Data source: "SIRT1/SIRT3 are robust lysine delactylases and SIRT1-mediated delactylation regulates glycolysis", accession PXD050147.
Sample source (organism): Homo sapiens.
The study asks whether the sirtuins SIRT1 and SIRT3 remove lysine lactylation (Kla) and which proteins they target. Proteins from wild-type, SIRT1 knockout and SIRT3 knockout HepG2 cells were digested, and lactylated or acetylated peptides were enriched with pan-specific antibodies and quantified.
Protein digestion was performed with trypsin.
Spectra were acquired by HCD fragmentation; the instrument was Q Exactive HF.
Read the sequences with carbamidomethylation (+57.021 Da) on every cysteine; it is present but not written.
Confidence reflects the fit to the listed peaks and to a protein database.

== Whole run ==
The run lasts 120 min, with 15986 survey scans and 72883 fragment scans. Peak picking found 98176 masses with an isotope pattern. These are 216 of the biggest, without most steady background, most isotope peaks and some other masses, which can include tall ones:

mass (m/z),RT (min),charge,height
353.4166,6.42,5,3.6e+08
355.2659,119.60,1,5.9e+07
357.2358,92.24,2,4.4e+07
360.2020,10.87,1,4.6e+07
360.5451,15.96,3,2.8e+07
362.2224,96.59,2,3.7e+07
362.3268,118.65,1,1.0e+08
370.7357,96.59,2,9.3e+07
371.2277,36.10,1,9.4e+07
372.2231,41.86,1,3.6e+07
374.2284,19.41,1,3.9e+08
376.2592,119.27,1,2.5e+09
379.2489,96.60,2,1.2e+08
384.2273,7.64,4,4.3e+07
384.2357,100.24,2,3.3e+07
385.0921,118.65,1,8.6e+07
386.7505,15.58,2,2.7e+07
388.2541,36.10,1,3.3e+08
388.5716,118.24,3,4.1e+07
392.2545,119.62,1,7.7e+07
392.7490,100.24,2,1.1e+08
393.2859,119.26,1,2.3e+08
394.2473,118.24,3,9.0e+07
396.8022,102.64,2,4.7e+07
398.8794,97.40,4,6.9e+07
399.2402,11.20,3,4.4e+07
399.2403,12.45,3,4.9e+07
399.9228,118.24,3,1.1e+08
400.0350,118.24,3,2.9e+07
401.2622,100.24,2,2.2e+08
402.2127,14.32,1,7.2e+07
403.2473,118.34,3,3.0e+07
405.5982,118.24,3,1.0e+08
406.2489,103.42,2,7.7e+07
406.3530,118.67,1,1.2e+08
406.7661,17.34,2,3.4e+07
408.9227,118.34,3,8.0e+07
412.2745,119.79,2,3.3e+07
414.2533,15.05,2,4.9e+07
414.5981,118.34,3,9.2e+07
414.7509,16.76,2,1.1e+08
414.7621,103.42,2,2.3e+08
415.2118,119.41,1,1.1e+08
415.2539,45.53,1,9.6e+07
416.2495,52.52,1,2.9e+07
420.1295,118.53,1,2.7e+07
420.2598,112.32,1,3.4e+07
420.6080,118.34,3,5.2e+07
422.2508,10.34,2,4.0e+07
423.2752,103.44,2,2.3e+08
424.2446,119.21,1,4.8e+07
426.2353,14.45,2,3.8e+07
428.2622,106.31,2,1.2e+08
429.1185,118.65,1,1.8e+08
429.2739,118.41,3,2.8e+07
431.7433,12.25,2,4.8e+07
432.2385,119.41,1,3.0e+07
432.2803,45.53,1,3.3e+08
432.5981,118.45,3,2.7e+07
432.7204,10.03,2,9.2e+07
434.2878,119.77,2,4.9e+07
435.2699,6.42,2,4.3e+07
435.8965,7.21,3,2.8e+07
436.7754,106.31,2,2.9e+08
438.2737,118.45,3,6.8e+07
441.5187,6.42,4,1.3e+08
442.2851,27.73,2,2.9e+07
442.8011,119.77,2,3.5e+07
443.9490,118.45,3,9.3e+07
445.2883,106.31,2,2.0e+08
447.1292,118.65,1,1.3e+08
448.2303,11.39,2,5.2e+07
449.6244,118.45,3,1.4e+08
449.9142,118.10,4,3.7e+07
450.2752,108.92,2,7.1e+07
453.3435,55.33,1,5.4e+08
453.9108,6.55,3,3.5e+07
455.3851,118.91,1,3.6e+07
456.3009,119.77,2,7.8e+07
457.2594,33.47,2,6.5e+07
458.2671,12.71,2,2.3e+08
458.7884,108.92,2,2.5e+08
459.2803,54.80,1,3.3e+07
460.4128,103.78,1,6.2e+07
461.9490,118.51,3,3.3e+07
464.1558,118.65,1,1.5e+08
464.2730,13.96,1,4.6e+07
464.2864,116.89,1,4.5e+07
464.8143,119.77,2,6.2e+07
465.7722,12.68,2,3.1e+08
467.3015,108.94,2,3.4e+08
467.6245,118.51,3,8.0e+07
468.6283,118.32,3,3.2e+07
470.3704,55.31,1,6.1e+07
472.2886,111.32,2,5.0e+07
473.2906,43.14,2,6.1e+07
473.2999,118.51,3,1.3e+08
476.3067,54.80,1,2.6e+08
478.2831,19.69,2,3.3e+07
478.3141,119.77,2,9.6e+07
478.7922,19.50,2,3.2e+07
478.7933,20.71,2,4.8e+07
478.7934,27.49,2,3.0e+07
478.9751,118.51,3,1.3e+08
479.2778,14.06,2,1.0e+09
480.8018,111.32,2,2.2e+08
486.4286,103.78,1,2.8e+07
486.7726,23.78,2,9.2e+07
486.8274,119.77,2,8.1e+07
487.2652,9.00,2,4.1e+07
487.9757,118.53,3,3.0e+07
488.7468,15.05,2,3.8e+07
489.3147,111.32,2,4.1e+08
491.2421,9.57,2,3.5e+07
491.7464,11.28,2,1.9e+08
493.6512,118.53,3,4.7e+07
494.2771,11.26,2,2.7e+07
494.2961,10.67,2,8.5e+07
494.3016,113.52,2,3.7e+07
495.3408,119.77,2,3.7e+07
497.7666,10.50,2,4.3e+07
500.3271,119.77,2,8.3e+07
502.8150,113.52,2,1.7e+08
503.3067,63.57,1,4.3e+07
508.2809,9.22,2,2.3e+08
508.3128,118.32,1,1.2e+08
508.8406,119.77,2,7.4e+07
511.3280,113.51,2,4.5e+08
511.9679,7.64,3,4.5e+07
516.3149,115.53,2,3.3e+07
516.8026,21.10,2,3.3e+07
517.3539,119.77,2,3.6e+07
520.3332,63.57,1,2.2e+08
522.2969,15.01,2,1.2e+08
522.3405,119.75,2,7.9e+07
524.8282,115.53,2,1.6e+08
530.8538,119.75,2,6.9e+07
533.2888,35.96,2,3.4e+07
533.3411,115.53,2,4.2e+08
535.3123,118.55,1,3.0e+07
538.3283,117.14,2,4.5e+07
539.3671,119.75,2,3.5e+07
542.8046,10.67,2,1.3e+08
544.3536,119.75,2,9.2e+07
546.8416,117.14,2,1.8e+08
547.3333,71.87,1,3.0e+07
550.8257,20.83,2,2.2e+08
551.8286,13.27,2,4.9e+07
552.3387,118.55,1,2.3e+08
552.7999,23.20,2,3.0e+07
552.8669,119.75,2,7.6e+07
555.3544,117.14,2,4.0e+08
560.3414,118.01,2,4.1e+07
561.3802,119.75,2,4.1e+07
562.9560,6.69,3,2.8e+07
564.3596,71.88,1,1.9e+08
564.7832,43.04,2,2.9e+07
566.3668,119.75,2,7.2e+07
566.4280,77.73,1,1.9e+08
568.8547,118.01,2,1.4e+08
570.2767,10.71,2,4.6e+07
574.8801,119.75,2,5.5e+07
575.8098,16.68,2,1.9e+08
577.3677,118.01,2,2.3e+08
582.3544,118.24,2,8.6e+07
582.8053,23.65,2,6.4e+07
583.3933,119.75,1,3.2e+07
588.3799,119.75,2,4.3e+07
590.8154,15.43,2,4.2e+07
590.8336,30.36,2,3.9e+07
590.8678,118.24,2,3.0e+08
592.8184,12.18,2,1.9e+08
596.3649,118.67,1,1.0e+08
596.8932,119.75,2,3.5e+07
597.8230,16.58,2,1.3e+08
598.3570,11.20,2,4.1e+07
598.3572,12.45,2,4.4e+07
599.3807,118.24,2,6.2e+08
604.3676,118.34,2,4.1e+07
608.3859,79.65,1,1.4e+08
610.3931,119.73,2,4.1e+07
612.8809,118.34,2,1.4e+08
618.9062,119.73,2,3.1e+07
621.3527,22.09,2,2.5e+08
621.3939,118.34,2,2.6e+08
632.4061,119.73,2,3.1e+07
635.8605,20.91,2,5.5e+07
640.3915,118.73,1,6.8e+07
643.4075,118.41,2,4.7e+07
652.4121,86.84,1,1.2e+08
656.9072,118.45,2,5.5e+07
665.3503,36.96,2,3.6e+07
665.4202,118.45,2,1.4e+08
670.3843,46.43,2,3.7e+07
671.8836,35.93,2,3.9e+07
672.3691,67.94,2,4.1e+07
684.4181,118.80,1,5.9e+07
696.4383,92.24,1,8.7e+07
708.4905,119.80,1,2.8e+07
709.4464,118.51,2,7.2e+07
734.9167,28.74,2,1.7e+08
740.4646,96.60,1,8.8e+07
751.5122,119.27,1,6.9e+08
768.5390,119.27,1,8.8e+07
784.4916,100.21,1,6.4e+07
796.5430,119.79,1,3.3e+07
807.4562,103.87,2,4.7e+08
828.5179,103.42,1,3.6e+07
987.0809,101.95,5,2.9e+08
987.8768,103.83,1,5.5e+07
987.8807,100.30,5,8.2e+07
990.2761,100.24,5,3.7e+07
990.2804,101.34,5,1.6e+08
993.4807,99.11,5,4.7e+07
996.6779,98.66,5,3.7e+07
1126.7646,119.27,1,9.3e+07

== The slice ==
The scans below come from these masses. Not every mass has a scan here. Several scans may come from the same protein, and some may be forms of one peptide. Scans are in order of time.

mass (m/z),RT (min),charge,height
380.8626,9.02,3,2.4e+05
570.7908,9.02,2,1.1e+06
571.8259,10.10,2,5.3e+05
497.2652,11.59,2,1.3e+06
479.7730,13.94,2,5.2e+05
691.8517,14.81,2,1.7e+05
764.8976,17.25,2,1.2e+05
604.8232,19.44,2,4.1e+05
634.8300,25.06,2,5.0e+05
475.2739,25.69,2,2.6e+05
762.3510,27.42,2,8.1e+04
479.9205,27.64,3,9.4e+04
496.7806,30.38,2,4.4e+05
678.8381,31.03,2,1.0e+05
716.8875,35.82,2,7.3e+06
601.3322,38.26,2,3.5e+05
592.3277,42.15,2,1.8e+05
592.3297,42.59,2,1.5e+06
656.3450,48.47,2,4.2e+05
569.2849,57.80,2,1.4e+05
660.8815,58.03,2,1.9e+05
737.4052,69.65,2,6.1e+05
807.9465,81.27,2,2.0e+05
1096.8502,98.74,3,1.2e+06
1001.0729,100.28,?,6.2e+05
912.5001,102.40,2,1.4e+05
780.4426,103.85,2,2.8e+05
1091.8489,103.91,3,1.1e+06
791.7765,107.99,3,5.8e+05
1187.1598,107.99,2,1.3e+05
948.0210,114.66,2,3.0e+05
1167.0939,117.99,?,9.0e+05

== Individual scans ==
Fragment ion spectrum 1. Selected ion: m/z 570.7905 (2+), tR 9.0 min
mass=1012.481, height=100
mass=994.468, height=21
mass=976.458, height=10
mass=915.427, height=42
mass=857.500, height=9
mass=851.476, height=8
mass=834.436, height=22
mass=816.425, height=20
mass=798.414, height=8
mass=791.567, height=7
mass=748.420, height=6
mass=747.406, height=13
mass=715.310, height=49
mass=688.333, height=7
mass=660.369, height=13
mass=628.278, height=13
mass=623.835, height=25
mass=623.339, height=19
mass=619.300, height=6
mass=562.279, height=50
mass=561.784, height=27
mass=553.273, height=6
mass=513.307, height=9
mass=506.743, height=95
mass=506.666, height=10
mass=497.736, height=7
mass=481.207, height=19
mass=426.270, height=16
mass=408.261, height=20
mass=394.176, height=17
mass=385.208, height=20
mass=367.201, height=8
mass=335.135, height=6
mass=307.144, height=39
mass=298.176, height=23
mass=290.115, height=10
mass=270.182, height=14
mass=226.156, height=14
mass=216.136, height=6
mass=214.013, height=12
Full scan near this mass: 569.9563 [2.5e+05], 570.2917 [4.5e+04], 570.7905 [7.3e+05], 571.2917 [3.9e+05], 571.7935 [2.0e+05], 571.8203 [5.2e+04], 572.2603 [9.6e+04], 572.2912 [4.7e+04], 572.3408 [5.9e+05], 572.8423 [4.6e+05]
Putative peptide: KPK[+72.0211]SFSSCK (confidence 90%)
Protein: Surfeit locus protein 2 (SURF2, Q15527)
Labelled peaks:
b(2)	226.156
PK[+72.0211]-28 internal	270.182
y(2)-17	290.115
PK[+72.0211] internal	298.176
y(2)	307.144
PK[+72.0211]S-18 internal	367.201
PK[+72.0211]S internal	385.208
y(3)	394.176
b(3)-18	408.261
b(3)	426.270
y(4)	481.207
b(8)^2	497.736
y(8)^2	506.743
b(4)	513.307
p-18^2	561.784
p-17^2	562.279
y(5)	628.278
b(5)	660.369
y(6)	715.310
b(6)	747.406
b(7)-18	816.425
b(7)	834.436
y(7)	915.427
b(8)-18	976.458
b(8)	994.468
y(8)	1012.481

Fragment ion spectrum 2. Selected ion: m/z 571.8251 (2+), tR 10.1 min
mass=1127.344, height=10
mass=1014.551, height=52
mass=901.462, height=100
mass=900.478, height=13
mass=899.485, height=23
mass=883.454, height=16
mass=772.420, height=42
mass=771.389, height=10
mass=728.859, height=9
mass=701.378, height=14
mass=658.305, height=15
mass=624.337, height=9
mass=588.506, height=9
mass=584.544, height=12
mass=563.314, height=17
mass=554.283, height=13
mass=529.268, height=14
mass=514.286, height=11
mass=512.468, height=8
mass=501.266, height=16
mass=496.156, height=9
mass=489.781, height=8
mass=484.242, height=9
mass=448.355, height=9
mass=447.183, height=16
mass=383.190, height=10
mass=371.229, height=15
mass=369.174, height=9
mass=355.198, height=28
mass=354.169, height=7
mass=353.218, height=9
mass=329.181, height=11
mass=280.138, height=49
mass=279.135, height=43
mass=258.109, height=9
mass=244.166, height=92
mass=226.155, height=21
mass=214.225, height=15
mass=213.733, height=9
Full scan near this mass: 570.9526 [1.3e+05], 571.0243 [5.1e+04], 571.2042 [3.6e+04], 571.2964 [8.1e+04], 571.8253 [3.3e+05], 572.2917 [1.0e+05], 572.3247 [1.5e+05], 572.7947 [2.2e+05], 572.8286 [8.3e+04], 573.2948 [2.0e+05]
Putative peptide: KLEAK[+72.0211]QEPK (confidence 75%); or something unlisted (confidence 25%)
Protein: RNA cytidine acetyltransferase (NAT10, Q9H0A0), if the peptide is right
Labelled peaks:
y(2)-18	226.155
y(2)	244.166
QE internal	258.109
K[+72.0211]Q internal	329.181
b(3)-18	353.218
y(3)-18	355.198
b(3)	371.229
y(4)-17	484.242
y(4)	501.266
LEAK[+72.0211] internal	514.286
p-17^2	563.314
y(5)	701.378
y(6)	772.420
y(7)-18	883.454
b(7)	899.485
y(7)	901.462
y(8)	1014.551

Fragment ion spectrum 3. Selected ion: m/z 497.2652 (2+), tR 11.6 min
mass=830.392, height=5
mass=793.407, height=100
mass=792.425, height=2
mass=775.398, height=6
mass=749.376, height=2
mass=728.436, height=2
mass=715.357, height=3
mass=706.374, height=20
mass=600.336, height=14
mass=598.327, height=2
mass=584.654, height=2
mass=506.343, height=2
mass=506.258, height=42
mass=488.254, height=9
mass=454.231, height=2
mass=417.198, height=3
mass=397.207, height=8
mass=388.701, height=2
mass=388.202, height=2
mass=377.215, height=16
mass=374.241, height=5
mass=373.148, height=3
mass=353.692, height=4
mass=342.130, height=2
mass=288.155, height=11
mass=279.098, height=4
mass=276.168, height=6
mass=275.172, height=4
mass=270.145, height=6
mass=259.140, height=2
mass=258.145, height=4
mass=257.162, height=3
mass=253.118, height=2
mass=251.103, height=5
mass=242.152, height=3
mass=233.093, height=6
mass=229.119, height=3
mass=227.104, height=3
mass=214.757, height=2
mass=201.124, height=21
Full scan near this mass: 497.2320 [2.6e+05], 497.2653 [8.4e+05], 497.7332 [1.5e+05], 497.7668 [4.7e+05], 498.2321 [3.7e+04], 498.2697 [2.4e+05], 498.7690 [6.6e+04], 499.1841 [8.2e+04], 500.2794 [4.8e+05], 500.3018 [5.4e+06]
Putative peptide: SLSK[+72.0211]ETTR (confidence 90%)
Protein: G patch domain-containing protein 4 (GPATCH4, Q5T3I0)
Labelled peaks:
b(2)	201.124
y(2)-17	259.140
b(3)-18	270.145
y(2)	276.168
b(3)	288.155
y(5)^2	353.692
y(3)	377.215
y(6)-18^2	388.202
y(6)^2	397.207
SK[+72.0211]E internal	417.198
y(4)	506.258
y(5)	706.374
y(6)-18	775.398
y(6)	793.407

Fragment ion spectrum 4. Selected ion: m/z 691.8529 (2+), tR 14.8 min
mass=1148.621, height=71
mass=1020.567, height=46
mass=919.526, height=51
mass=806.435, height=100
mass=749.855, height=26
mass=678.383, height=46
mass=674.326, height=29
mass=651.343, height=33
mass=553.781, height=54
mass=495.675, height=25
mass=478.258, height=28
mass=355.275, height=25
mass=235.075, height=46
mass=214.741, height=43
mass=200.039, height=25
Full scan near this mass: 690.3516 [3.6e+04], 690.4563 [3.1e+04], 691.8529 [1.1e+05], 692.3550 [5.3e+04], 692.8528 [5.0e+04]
Putative peptide: SM[+15.9949]QTIQK[+72.0211]TTTR (confidence 90%)
Protein: Keratin, type I cytoskeletal 18 (KRT18, P05783) (or a close relative)
Labelled peaks:
b(2)	235.075
y(4)	478.258
y(5)	678.383
y(6)	806.435
y(7)	919.526
y(8)	1020.567
y(9)	1148.621

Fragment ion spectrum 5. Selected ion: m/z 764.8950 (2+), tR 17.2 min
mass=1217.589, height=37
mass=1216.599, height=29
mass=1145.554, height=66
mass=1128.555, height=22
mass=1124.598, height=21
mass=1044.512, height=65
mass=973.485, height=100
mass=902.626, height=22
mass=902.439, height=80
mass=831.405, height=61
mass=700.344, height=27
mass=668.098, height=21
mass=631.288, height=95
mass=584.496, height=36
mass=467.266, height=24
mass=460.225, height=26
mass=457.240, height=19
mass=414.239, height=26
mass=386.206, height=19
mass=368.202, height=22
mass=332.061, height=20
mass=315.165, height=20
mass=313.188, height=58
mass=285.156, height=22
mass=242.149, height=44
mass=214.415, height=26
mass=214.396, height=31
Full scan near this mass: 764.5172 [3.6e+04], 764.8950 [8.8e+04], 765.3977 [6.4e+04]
Putative peptide: AAVAATAAAK[+72.0211]GNGGGGGR (confidence 90%)
Protein: Very-long-chain (3R)-3-hydroxyacyl-CoA dehydratase 2 (HACD2, Q6Y1H2)
Labelled peaks:
b(3)	242.149
b(4)	313.188
AATA internal	315.165
y(6)	460.225
y(8)	631.288
y(9)	831.405
y(10)	902.439
y(11)	973.485
y(12)	1044.512
y(13)	1145.554
y(14)	1216.599

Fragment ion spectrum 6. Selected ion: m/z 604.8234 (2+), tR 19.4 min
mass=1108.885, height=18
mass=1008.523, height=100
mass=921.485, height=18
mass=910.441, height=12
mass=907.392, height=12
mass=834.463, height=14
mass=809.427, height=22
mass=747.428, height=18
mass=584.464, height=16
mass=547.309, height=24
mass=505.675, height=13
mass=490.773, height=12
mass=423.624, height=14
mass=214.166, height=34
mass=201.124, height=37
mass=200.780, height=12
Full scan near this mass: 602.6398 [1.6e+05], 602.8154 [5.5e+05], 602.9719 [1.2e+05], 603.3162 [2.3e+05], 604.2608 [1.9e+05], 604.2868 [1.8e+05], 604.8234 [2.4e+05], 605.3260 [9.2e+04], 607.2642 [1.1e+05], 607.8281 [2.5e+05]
Putative peptide: TVSSSSLK[+72.0211]AEK (confidence 80%); or TVSSSSLKAEK[+72.0211] (confidence 10%)
Protein: CWF19-like protein 2 (CWF19L2, Q2TBE0)
Labelled peaks for the leading candidate:
b(2)	201.124
y(4)	547.309
y(6)	747.428
y(7)	834.463
y(8)	921.485
y(9)	1008.523

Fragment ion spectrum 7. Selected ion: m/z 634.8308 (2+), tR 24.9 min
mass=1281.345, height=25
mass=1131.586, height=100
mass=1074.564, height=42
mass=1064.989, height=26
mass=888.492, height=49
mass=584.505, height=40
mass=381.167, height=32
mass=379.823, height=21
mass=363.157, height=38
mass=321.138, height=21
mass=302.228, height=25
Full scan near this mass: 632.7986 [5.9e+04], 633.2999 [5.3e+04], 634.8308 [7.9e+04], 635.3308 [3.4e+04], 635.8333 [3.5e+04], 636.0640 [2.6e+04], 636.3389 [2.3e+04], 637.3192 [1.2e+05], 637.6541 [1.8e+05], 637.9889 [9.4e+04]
Putative peptide: HGWTQGK[+72.0211]GLGR (confidence 30%); or something unlisted (confidence 70%)
Protein: G patch domain-containing protein 4 (GPATCH4, Q5T3I0), if the peptide is right
Labelled peaks:
b(3)-18	363.157
b(3)	381.167
y(8)	888.492
y(9)	1074.564
y(10)	1131.586

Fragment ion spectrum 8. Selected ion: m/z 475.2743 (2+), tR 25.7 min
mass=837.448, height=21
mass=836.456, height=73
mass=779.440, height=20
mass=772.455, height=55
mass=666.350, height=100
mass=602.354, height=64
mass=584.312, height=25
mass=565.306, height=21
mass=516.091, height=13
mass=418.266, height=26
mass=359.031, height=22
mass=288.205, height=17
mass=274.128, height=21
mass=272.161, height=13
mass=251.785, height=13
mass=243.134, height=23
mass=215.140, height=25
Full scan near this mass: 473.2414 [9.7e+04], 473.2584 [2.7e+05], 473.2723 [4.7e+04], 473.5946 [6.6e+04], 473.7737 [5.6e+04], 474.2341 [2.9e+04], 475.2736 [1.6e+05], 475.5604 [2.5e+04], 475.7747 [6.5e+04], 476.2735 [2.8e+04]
Putative peptide: LGITM[+15.9949]K[+72.0211]AK (confidence 75%); or LGITM[+15.9949]KAK[+72.0211] (confidence 10%)
Protein: G patch domain-containing protein 4 (GPATCH4, Q5T3I0)
Labelled peaks for the leading candidate:
IT internal	215.140
K[+72.0211]A internal	272.161
y(3)	418.266
y(4)	565.306
y(5)-64	602.354
y(5)	666.350
y(7)-64	772.455
y(6)	779.440
y(7)	836.456

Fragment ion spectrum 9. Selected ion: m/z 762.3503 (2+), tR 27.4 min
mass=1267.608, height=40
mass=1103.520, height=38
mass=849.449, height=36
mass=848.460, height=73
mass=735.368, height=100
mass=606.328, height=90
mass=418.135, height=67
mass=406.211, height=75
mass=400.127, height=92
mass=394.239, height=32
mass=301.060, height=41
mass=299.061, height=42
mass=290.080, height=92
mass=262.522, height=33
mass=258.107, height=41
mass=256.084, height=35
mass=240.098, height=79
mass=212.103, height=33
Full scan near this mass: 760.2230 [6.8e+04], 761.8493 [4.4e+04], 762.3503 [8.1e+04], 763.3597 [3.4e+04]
Putative peptide: EQCEQLEK[+72.0211]CVK at M+1 (confidence 90%)
Protein: Cytochrome b-c1 complex subunit 6, mitochondrial (UQCRH, P07919) (or a close relative)
Labelled peaks:
b(2)-18	240.098
b(2)	258.107
CE internal	290.080
b(3)-18	400.127
y(3)	406.211
b(3)	418.135
y(4)	606.328
y(5)	735.368
y(6)	848.460

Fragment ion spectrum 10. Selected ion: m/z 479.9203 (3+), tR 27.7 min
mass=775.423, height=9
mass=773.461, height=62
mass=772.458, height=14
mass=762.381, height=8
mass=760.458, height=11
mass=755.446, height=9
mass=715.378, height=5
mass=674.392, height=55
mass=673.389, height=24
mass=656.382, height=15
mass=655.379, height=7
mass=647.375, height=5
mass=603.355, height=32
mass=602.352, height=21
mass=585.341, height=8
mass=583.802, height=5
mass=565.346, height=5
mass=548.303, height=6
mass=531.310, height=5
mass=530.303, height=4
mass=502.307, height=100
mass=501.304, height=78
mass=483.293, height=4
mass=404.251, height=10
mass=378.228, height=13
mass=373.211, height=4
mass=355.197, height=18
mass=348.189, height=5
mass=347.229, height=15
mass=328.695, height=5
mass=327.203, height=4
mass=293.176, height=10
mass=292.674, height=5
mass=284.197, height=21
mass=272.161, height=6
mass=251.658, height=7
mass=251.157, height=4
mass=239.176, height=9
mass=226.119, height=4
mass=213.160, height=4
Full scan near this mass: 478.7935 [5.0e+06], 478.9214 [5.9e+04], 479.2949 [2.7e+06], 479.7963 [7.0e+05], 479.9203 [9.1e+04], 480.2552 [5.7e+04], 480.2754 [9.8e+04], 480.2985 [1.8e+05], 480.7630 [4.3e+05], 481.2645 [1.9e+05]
Putative peptide: QLDTYAPFPGK[+72.0211]K at M+1 (confidence 30%); or QLDTYAPFPGKK[+72.0211] at M+1 (confidence 10%); or something unlisted (confidence 60%)
Protein: Nuclear pore complex protein Nup205 (NUP205, Q92621), if the peptide is right
Labelled peaks for the leading candidate:
y(4)^2	251.157
y(4)^2 isotope	251.658
y(2)	347.229
y(6)^2	373.211
y(3)	404.251
y(4)-18	483.293
y(4)	501.304
y(4) isotope	502.307

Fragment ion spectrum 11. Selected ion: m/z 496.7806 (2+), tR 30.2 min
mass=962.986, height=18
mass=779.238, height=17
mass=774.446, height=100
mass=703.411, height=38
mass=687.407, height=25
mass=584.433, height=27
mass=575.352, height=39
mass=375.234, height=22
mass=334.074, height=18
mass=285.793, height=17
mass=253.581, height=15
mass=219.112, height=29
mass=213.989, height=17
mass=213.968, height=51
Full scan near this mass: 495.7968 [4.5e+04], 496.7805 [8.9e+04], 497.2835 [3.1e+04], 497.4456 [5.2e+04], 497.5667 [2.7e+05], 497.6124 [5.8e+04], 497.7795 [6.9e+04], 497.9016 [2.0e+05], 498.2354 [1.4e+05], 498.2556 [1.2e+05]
Putative peptide: AFAQK[+72.0211]ISR (confidence 75%); or AFAQKSNVK (confidence 15%)
Protein: Dedicator of cytokinesis protein 7 (DOCK7, Q96N67), if the peptide is right
Labelled peaks for the leading candidate:
b(2)	219.112
y(3)	375.234
y(4)	575.352
y(5)	703.411
y(6)	774.446

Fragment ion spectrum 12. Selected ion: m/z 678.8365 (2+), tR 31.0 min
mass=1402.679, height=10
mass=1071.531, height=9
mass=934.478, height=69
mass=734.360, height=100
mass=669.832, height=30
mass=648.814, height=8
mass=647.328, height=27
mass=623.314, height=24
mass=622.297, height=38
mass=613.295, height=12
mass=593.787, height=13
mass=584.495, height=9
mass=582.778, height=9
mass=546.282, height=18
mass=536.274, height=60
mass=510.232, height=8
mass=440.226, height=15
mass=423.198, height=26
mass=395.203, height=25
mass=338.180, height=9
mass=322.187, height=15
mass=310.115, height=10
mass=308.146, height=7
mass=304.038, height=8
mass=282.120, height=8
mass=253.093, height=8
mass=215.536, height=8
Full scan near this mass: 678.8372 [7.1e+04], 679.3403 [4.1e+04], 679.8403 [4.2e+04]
Putative peptide: no confident match

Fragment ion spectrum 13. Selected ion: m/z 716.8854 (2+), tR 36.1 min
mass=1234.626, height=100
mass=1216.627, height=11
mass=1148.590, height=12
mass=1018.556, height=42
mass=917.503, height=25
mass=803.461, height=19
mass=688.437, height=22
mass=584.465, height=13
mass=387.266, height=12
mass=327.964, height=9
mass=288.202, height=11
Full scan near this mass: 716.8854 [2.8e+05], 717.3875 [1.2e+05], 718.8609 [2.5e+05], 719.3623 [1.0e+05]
Putative peptide: VVSETNDTK[+72.0211]VLR (confidence 75%); or something unlisted (confidence 25%)
Protein: Keratin, type I cytoskeletal 18 (KRT18, P05783) (or a close relative), if the peptide is right
Labelled peaks:
y(2)	288.202
y(3)	387.266
y(5)	688.437
y(6)	803.461
y(7)	917.503
y(8)	1018.556
y(10)	1234.626

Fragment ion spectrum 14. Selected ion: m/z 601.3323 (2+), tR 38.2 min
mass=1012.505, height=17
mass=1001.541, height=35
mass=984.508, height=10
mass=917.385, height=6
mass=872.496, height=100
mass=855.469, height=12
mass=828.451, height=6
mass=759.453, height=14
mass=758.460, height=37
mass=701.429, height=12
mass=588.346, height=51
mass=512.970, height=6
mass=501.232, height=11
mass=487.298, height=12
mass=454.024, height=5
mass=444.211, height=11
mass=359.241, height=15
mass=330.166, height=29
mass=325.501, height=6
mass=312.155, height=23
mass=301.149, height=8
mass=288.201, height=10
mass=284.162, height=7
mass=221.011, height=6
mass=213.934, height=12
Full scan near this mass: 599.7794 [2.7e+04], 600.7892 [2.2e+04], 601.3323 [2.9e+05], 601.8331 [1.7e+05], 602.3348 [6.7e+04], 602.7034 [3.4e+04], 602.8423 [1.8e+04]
Putative peptide: K[+72.0211]ENGITQALR (confidence 90%)
Protein: G patch domain-containing protein 4 (GPATCH4, Q5T3I0)
Labelled peaks:
y(2)	288.201
TQA internal	301.149
b(2)-18	312.155
b(2)	330.166
y(3)	359.241
b(3)	444.211
y(4)	487.298
b(4)	501.232
y(5)	588.346
y(6)	701.429
y(7)	758.460
y(8)-17	855.469
y(8)	872.496
y(9)-17	984.508
y(9)	1001.541

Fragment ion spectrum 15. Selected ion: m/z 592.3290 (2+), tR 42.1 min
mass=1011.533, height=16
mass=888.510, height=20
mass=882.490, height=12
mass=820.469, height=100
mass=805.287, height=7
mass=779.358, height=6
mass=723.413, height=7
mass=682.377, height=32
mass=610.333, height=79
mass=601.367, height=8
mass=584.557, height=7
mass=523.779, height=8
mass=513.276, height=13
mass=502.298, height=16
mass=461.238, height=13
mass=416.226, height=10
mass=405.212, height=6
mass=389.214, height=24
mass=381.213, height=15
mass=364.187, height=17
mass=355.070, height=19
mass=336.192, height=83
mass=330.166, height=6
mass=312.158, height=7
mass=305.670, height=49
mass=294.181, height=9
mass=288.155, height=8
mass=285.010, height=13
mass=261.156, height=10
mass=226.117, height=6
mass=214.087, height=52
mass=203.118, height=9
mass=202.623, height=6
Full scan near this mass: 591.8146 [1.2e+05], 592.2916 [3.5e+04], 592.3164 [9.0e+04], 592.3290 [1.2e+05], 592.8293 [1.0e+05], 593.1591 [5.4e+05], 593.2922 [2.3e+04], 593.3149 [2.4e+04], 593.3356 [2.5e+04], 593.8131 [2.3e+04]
Putative peptide: K[+72.0211]YPLPPPSGR (confidence 75%); or something unlisted (confidence 25%)
Protein: 5'-3' exoribonuclease 2 (XRN2, Q9H0D6), if the peptide is right
Labelled peaks:
y(6)^2	305.670
b(5)^2	336.192
b(2)	364.187
y(4)	416.226
b(3)	461.238
y(5)	513.276
y(6)	610.333
y(7)	723.413
y(8)	820.469

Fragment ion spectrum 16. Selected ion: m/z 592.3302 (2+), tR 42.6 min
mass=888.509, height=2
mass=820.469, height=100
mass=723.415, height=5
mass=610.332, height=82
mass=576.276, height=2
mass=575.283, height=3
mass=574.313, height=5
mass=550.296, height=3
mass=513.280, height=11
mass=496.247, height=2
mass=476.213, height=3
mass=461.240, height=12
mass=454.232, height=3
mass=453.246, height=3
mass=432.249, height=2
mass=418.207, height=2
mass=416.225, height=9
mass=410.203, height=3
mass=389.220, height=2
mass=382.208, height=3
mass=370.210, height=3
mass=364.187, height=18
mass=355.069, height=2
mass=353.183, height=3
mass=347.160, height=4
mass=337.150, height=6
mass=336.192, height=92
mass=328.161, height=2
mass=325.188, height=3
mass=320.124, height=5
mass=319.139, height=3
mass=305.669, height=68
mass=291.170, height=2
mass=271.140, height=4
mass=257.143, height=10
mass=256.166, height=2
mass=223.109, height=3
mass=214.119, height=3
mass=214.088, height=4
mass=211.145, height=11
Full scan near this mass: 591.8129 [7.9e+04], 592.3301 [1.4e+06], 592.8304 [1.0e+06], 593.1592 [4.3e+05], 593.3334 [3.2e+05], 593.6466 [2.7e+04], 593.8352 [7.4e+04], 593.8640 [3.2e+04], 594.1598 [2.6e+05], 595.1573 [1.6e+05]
Putative peptide: K[+72.0211]YPLPPPSGR (confidence 75%); or something unlisted (confidence 25%)
Protein: 5'-3' exoribonuclease 2 (XRN2, Q9H0D6), if the peptide is right
Labelled peaks:
PL internal	211.145
y(5)^2	257.143
y(6)^2	305.669
b(5)^2	336.192
b(2)-17	347.160
b(2)	364.187
y(4)	416.225
b(3)	461.240
y(5)-17	496.247
y(5)	513.280
y(6)	610.332
y(7)	723.415
y(8)	820.469

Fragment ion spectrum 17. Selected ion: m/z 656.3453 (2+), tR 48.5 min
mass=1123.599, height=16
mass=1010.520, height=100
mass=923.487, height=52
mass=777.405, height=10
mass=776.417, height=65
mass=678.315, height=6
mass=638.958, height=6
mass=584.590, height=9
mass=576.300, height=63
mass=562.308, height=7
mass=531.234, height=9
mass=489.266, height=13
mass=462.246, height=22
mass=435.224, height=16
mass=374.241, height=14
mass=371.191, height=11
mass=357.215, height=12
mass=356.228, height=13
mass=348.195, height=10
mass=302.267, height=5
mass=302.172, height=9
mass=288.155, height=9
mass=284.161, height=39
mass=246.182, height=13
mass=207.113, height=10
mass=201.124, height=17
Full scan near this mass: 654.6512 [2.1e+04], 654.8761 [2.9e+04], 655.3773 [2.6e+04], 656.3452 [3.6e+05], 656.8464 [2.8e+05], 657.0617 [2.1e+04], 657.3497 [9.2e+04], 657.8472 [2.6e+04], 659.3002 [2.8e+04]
Putative peptide: TSLSFK[+72.0211]SDQVK (confidence 75%); or something unlisted (confidence 25%)
Protein: E3 ubiquitin-protein ligase TRIM33 (TRIM33, Q9UPN9), if the peptide is right
Labelled peaks:
SL internal	201.124
y(2)	246.182
b(3)-18	284.161
K[+72.0211]S internal	288.155
b(3)	302.172
FK[+72.0211] internal	348.195
y(3)-18	356.228
y(3)-17	357.215
b(4)-18	371.191
y(3)	374.241
SFK[+72.0211] internal	435.224
y(7)^2	462.246
y(4)	489.266
y(9)^2	562.308
y(5)	576.300
y(6)	776.417
y(7)	923.487
y(8)	1010.520
y(9)	1123.599

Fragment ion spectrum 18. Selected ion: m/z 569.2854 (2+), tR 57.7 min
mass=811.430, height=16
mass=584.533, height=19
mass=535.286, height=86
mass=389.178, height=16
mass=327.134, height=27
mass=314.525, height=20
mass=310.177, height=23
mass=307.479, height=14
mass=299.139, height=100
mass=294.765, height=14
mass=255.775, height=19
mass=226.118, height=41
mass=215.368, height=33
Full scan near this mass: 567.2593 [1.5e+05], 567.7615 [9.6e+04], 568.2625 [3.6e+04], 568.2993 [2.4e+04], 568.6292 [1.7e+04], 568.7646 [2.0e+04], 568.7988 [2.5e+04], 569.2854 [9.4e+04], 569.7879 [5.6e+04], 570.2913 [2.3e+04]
Putative peptide: YYYIPQYK (confidence 65%); or something unlisted (confidence 35%)
Protein: NADH dehydrogenase [ubiquinone] 1 alpha subcomplex assembly factor 2 (NDUFAF2, Q8N183), if the peptide is right
Labelled peaks:
PQ internal	226.118
a(2)	299.139
y(2)	310.177
b(2)	327.134
y(4)	535.286
y(6)	811.430

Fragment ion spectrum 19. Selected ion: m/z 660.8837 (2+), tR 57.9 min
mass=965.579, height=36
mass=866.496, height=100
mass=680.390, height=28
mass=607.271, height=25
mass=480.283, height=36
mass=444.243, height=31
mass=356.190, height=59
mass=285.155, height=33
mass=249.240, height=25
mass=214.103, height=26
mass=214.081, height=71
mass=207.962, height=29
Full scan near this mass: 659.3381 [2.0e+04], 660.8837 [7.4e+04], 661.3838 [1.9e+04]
Putative peptide: VANAVSVK[+72.0211]GIYK (confidence 40%); or something unlisted (confidence 60%)
Protein: Caspase-9 (CASP9, P55211), if the peptide is right
Labelled peaks:
b(3)	285.155
b(4)	356.190
SVK[+72.0211]G internal	444.243
y(4)	480.283
y(5)	680.390
y(7)	866.496
y(8)	965.579

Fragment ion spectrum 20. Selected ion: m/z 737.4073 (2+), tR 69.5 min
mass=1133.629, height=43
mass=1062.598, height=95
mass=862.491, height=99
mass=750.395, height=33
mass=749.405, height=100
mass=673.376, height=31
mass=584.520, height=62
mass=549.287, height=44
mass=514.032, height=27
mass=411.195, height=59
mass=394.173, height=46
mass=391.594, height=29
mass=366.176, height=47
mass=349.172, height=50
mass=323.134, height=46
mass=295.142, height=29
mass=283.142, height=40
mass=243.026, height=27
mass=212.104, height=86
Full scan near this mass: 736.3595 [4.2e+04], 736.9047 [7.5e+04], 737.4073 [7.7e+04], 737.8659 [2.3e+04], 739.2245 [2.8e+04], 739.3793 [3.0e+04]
Putative peptide: AGPNASIISLK[+72.0211]SDK at M+1 (confidence 40%); or something unlisted (confidence 60%)
Protein: RNA cytidine acetyltransferase (NAT10, Q9H0A0), if the peptide is right
Labelled peaks:
PN internal	212.104
PNA internal	283.142
b(4)-17	323.134
y(3)	349.172
b(5)-17	394.173
b(5)	411.195
y(4)	549.287
y(6)	749.405
y(7)	862.491
y(9)	1062.598
y(10)	1133.629

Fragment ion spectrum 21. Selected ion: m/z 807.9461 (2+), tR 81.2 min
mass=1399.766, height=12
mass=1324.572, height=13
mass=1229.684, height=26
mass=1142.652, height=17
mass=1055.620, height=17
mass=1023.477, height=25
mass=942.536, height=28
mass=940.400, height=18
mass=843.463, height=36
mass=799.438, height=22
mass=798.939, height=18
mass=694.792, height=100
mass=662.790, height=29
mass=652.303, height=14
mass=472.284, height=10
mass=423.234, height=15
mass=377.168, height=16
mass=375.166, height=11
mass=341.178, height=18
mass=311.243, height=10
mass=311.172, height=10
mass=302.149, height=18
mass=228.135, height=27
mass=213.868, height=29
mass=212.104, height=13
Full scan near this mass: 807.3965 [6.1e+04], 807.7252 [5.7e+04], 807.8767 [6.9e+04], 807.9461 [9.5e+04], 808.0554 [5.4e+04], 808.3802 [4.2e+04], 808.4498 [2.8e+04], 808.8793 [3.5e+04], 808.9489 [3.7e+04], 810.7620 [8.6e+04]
Putative peptide: QSGLSSLVNGK[+72.0211]SPIR (confidence 75%); or something unlisted (confidence 25%)
Protein: E3 ubiquitin-protein ligase TRIM33 (TRIM33, Q9UPN9), if the peptide is right
Labelled peaks:
y(4)	472.284
p-18^2	798.939
p-18^2 isotope	799.438
y(7)	843.463
y(8)	942.536
y(9)	1055.620
y(10)	1142.652
y(11)	1229.684

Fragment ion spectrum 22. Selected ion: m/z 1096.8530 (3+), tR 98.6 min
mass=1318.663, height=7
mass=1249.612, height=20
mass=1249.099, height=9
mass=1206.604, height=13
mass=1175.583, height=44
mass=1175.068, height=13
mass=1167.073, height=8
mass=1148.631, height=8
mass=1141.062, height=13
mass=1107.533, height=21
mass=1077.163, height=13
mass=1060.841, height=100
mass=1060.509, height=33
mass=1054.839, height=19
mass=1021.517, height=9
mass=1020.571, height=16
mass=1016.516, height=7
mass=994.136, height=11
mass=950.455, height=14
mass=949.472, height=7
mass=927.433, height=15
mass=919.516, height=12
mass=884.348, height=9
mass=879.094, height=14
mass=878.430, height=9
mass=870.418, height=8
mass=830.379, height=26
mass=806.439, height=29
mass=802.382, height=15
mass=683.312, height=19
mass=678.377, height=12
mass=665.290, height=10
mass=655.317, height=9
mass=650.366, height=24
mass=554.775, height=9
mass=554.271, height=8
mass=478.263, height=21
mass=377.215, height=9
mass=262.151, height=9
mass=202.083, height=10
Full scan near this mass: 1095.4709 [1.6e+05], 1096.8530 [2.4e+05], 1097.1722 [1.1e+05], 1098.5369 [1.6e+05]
Putative peptide: LLEDGEDFNLGDALDSSNSM[+15.9949]QTIQK[+72.0211]TTTR at M+1 (confidence 40%); or something unlisted (confidence 60%)
Protein: Keratin, type I cytoskeletal 18 (KRT18, P05783) (or a close relative), if the peptide is right
Labelled peaks:
y(3)	377.215
y(4)	478.263
y(5)	678.377
y(6)	806.439
y(7)	919.516
y(8)	1020.571
y(9)	1148.631

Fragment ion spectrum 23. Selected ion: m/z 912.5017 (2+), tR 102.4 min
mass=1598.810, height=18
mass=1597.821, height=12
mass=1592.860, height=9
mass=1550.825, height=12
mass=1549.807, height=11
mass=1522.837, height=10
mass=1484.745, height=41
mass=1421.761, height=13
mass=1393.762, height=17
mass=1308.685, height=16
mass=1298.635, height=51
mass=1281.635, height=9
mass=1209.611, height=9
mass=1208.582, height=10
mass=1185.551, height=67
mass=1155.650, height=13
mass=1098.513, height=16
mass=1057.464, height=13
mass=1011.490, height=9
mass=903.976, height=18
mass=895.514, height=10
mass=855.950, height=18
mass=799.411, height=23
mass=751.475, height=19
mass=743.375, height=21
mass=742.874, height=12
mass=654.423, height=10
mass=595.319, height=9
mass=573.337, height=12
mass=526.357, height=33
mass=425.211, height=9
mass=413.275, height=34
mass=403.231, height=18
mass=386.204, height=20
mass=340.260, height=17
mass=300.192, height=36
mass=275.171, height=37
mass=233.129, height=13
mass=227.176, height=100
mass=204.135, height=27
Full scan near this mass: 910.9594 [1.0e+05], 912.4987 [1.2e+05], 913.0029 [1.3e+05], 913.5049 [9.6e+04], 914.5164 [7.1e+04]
Putative peptide: none found

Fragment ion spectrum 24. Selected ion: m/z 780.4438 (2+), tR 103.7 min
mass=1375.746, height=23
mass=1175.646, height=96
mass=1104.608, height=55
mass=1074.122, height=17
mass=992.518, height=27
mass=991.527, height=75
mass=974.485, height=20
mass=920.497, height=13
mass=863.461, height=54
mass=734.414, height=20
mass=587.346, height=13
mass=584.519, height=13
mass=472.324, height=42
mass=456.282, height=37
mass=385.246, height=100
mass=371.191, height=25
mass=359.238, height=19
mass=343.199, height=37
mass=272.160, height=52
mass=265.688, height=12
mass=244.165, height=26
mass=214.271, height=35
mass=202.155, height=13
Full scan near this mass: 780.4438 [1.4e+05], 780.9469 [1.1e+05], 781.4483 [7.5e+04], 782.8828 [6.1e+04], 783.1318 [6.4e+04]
Putative peptide: IAK[+72.0211]ALQEFDLALR (confidence 90%)
Protein: Probable ATP-dependent RNA helicase DDX27 (DDX27, Q96GQ7)
Labelled peaks:
AK[+72.0211]-28 internal	244.165
AK[+72.0211] internal	272.160
AK[+72.0211]A internal	343.199
y(3)	359.238
LQE internal	371.191
b(3)	385.246
b(4)	456.282
y(4)	472.324
y(5)	587.346
y(6)	734.414
y(7)	863.461
y(8)-17	974.485
y(8)	991.527
y(9)	1104.608
y(10)	1175.646
y(11)	1375.746

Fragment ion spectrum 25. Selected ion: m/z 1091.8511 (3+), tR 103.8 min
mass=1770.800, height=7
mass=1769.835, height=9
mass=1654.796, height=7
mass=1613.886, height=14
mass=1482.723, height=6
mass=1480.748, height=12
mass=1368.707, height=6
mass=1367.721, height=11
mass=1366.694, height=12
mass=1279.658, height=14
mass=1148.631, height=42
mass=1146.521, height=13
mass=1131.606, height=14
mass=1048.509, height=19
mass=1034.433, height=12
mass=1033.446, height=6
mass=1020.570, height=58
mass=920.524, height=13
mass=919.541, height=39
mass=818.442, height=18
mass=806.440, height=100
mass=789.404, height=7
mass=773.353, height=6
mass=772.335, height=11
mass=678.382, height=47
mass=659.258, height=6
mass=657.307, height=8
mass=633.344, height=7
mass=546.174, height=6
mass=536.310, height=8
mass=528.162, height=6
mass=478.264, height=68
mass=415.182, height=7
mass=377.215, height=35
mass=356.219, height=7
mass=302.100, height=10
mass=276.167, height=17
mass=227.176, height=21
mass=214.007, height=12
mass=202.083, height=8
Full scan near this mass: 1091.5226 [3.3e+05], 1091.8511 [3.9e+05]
Putative peptide: LLEDGEDFNLGDALDSSNSMQTIQK[+72.0211]TTTR at M+2 (confidence 85%); or something unlisted (confidence 15%)
Protein: Keratin, type I cytoskeletal 18 (KRT18, P05783) (or a close relative)
Labelled peaks:
SN internal	202.083
b(2)	227.176
y(2)	276.167
EDG internal	302.100
b(3)	356.219
y(3)	377.215
LEDG internal	415.182
y(4)	478.264
b(6)	657.307
y(5)	678.382
b(7)	772.335
y(6)-17	789.404
y(6)	806.440
y(8)	1020.570
b(9)	1033.446
y(9)-17	1131.606
b(10)	1146.521
y(9)	1148.631
y(10)	1279.658
y(11)	1366.694
y(12)	1480.748
y(14)	1654.796
y(15)	1769.835

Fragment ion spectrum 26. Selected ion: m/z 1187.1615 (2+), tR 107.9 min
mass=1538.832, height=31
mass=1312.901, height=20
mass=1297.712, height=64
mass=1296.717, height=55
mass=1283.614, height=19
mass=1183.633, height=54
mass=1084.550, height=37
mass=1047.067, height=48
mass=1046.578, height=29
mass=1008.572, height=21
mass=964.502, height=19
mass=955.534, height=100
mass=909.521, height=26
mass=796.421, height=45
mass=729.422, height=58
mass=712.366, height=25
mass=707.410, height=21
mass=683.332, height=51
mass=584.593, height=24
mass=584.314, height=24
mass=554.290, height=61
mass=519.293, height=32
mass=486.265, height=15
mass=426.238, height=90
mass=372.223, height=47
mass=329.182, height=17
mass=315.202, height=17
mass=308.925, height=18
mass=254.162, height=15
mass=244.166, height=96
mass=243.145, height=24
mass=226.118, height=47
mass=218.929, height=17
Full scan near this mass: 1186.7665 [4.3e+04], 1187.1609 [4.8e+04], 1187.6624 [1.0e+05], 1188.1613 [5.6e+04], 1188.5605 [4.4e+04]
Putative peptide: APIPQK[+72.0211]QEILVEPEPLFGAPK (confidence 90%)
Protein: UBX domain-containing protein 7 (UBXN7, O94888)
Labelled peaks:
PQ internal	226.118
y(2)	244.166
y(3)	315.202
QK[+72.0211] internal	329.182
y(4)	372.223
y(5)	519.293
PQK[+72.0211]Q internal	554.290
PQK[+72.0211]QE internal	683.332
b(6)	707.410
y(7)	729.422
PQK[+72.0211]QEI internal	796.421
y(9)	955.534
b(8)	964.502
y(18)^2	1046.578
y(10)	1084.550
y(11)	1183.633
y(12)	1296.717
y(12) isotope	1297.712
y(14)	1538.832

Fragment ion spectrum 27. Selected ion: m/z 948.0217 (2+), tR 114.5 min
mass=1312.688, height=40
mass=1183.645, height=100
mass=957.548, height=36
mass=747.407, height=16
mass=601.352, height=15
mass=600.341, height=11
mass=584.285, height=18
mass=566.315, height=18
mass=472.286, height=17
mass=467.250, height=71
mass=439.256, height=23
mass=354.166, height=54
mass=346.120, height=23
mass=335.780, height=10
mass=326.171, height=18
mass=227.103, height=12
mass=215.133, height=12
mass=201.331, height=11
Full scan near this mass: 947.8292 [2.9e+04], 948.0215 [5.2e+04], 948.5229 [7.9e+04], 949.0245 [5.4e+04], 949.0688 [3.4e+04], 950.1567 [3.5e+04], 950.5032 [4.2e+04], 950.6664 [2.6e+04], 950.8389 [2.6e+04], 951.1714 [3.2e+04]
Putative peptide: QEILVEPEPLFGAPK[+72.0211]R (confidence 40%); or something unlisted (confidence 60%)
Protein: UBX domain-containing protein 7 (UBXN7, O94888), if the peptide is right
Labelled peaks:
EP internal	227.103
VEP internal	326.171
b(3)-17	354.166
LVEP internal	439.256
b(4)-17	467.250
y(3)	472.286
b(5)-17	566.315
y(5)	600.341
y(6)	747.407
y(8)	957.548
y(10)	1183.645
y(11)	1312.688

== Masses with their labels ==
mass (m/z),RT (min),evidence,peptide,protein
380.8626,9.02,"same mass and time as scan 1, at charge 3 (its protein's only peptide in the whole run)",KPK[+72.0211]SFSSCK,SURF2 (rests on one peptide)
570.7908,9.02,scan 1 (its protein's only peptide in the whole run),KPK[+72.0211]SFSSCK,SURF2 (rests on one peptide)
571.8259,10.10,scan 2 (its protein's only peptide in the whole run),KLEAK[+72.0211]QEPK (uncertain),"NAT10, if the peptide is right (rests on one peptide)"
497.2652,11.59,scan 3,SLSK[+72.0211]ETTR,GPATCH4
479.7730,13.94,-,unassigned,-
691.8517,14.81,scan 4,SM[+15.9949]QTIQK[+72.0211]TTTR,KRT18 (or a close relative)
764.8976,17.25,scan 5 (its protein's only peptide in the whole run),AAVAATAAAK[+72.0211]GNGGGGGR,HACD2 (rests on one peptide)
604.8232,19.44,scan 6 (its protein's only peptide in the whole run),TVSSSSLK[+72.0211]AEK (site uncertain),CWF19L2 (rests on one peptide)
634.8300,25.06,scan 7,HGWTQGK[+72.0211]GLGR (only a guess),"GPATCH4, if the peptide is right"
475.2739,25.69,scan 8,LGITM[+15.9949]K[+72.0211]AK (site uncertain),GPATCH4
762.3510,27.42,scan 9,EQCEQLEK[+72.0211]CVK at M+1,UQCRH (or a close relative)
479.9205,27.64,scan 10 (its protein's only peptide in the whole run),QLDTYAPFPGK[+72.0211]K at M+1 (only a guess),"NUP205, if the peptide is right (rests on one peptide)"
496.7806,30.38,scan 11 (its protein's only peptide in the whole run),AFAQK[+72.0211]ISR (uncertain),"DOCK7, if the peptide is right (rests on one peptide)"
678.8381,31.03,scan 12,unassigned,-
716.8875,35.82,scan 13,VVSETNDTK[+72.0211]VLR (uncertain),"KRT18 (or a close relative), if the peptide is right"
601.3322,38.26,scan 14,K[+72.0211]ENGITQALR,GPATCH4
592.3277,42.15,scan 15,K[+72.0211]YPLPPPSGR (uncertain),"XRN2, if the peptide is right"
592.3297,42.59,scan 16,K[+72.0211]YPLPPPSGR (uncertain),"XRN2, if the peptide is right"
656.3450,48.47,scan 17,TSLSFK[+72.0211]SDQVK (uncertain),"TRIM33, if the peptide is right"
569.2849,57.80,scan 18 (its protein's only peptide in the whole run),YYYIPQYK (uncertain),"NDUFAF2, if the peptide is right (rests on one peptide)"
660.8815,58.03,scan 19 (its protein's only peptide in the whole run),VANAVSVK[+72.0211]GIYK (only a guess),"CASP9, if the peptide is right (rests on one peptide)"
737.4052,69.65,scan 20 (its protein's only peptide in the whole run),AGPNASIISLK[+72.0211]SDK at M+1 (only a guess),"NAT10, if the peptide is right (rests on one peptide)"
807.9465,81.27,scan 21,QSGLSSLVNGK[+72.0211]SPIR (uncertain),"TRIM33, if the peptide is right"
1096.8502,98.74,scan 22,LLEDGEDFNLGDALDSSNSM[+15.9949]QTIQK[+72.0211]TTTR at M+1 (only a guess),"KRT18 (or a close relative), if the peptide is right"
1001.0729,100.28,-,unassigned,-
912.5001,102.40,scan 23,unassigned,-
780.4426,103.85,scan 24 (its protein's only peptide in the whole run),IAK[+72.0211]ALQEFDLALR,DDX27 (rests on one peptide)
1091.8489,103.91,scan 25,LLEDGEDFNLGDALDSSNSMQTIQK[+72.0211]TTTR at M+2,KRT18 (or a close relative)
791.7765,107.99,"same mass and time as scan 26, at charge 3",APIPQK[+72.0211]QEILVEPEPLFGAPK,UBXN7
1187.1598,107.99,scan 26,APIPQK[+72.0211]QEILVEPEPLFGAPK,UBXN7
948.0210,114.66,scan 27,QEILVEPEPLFGAPK[+72.0211]R (only a guess),"UBXN7, if the peptide is right"
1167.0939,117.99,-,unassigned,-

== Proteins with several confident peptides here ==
- Scans 3, 8 and 14: 3 peptides of G patch domain-containing protein 4 (GPATCH4, Q5T3I0). These scans cover residues 33-42, 89-96 and 163-170 of its 446 residues. Scan 7 may belong here too.
- Scans 4 and 25: 2 peptides of Keratin, type I cytoskeletal 18 (KRT18, P05783). These scans cover residues 383-411 of its 430 residues. Scans 13 and 22 may belong here too.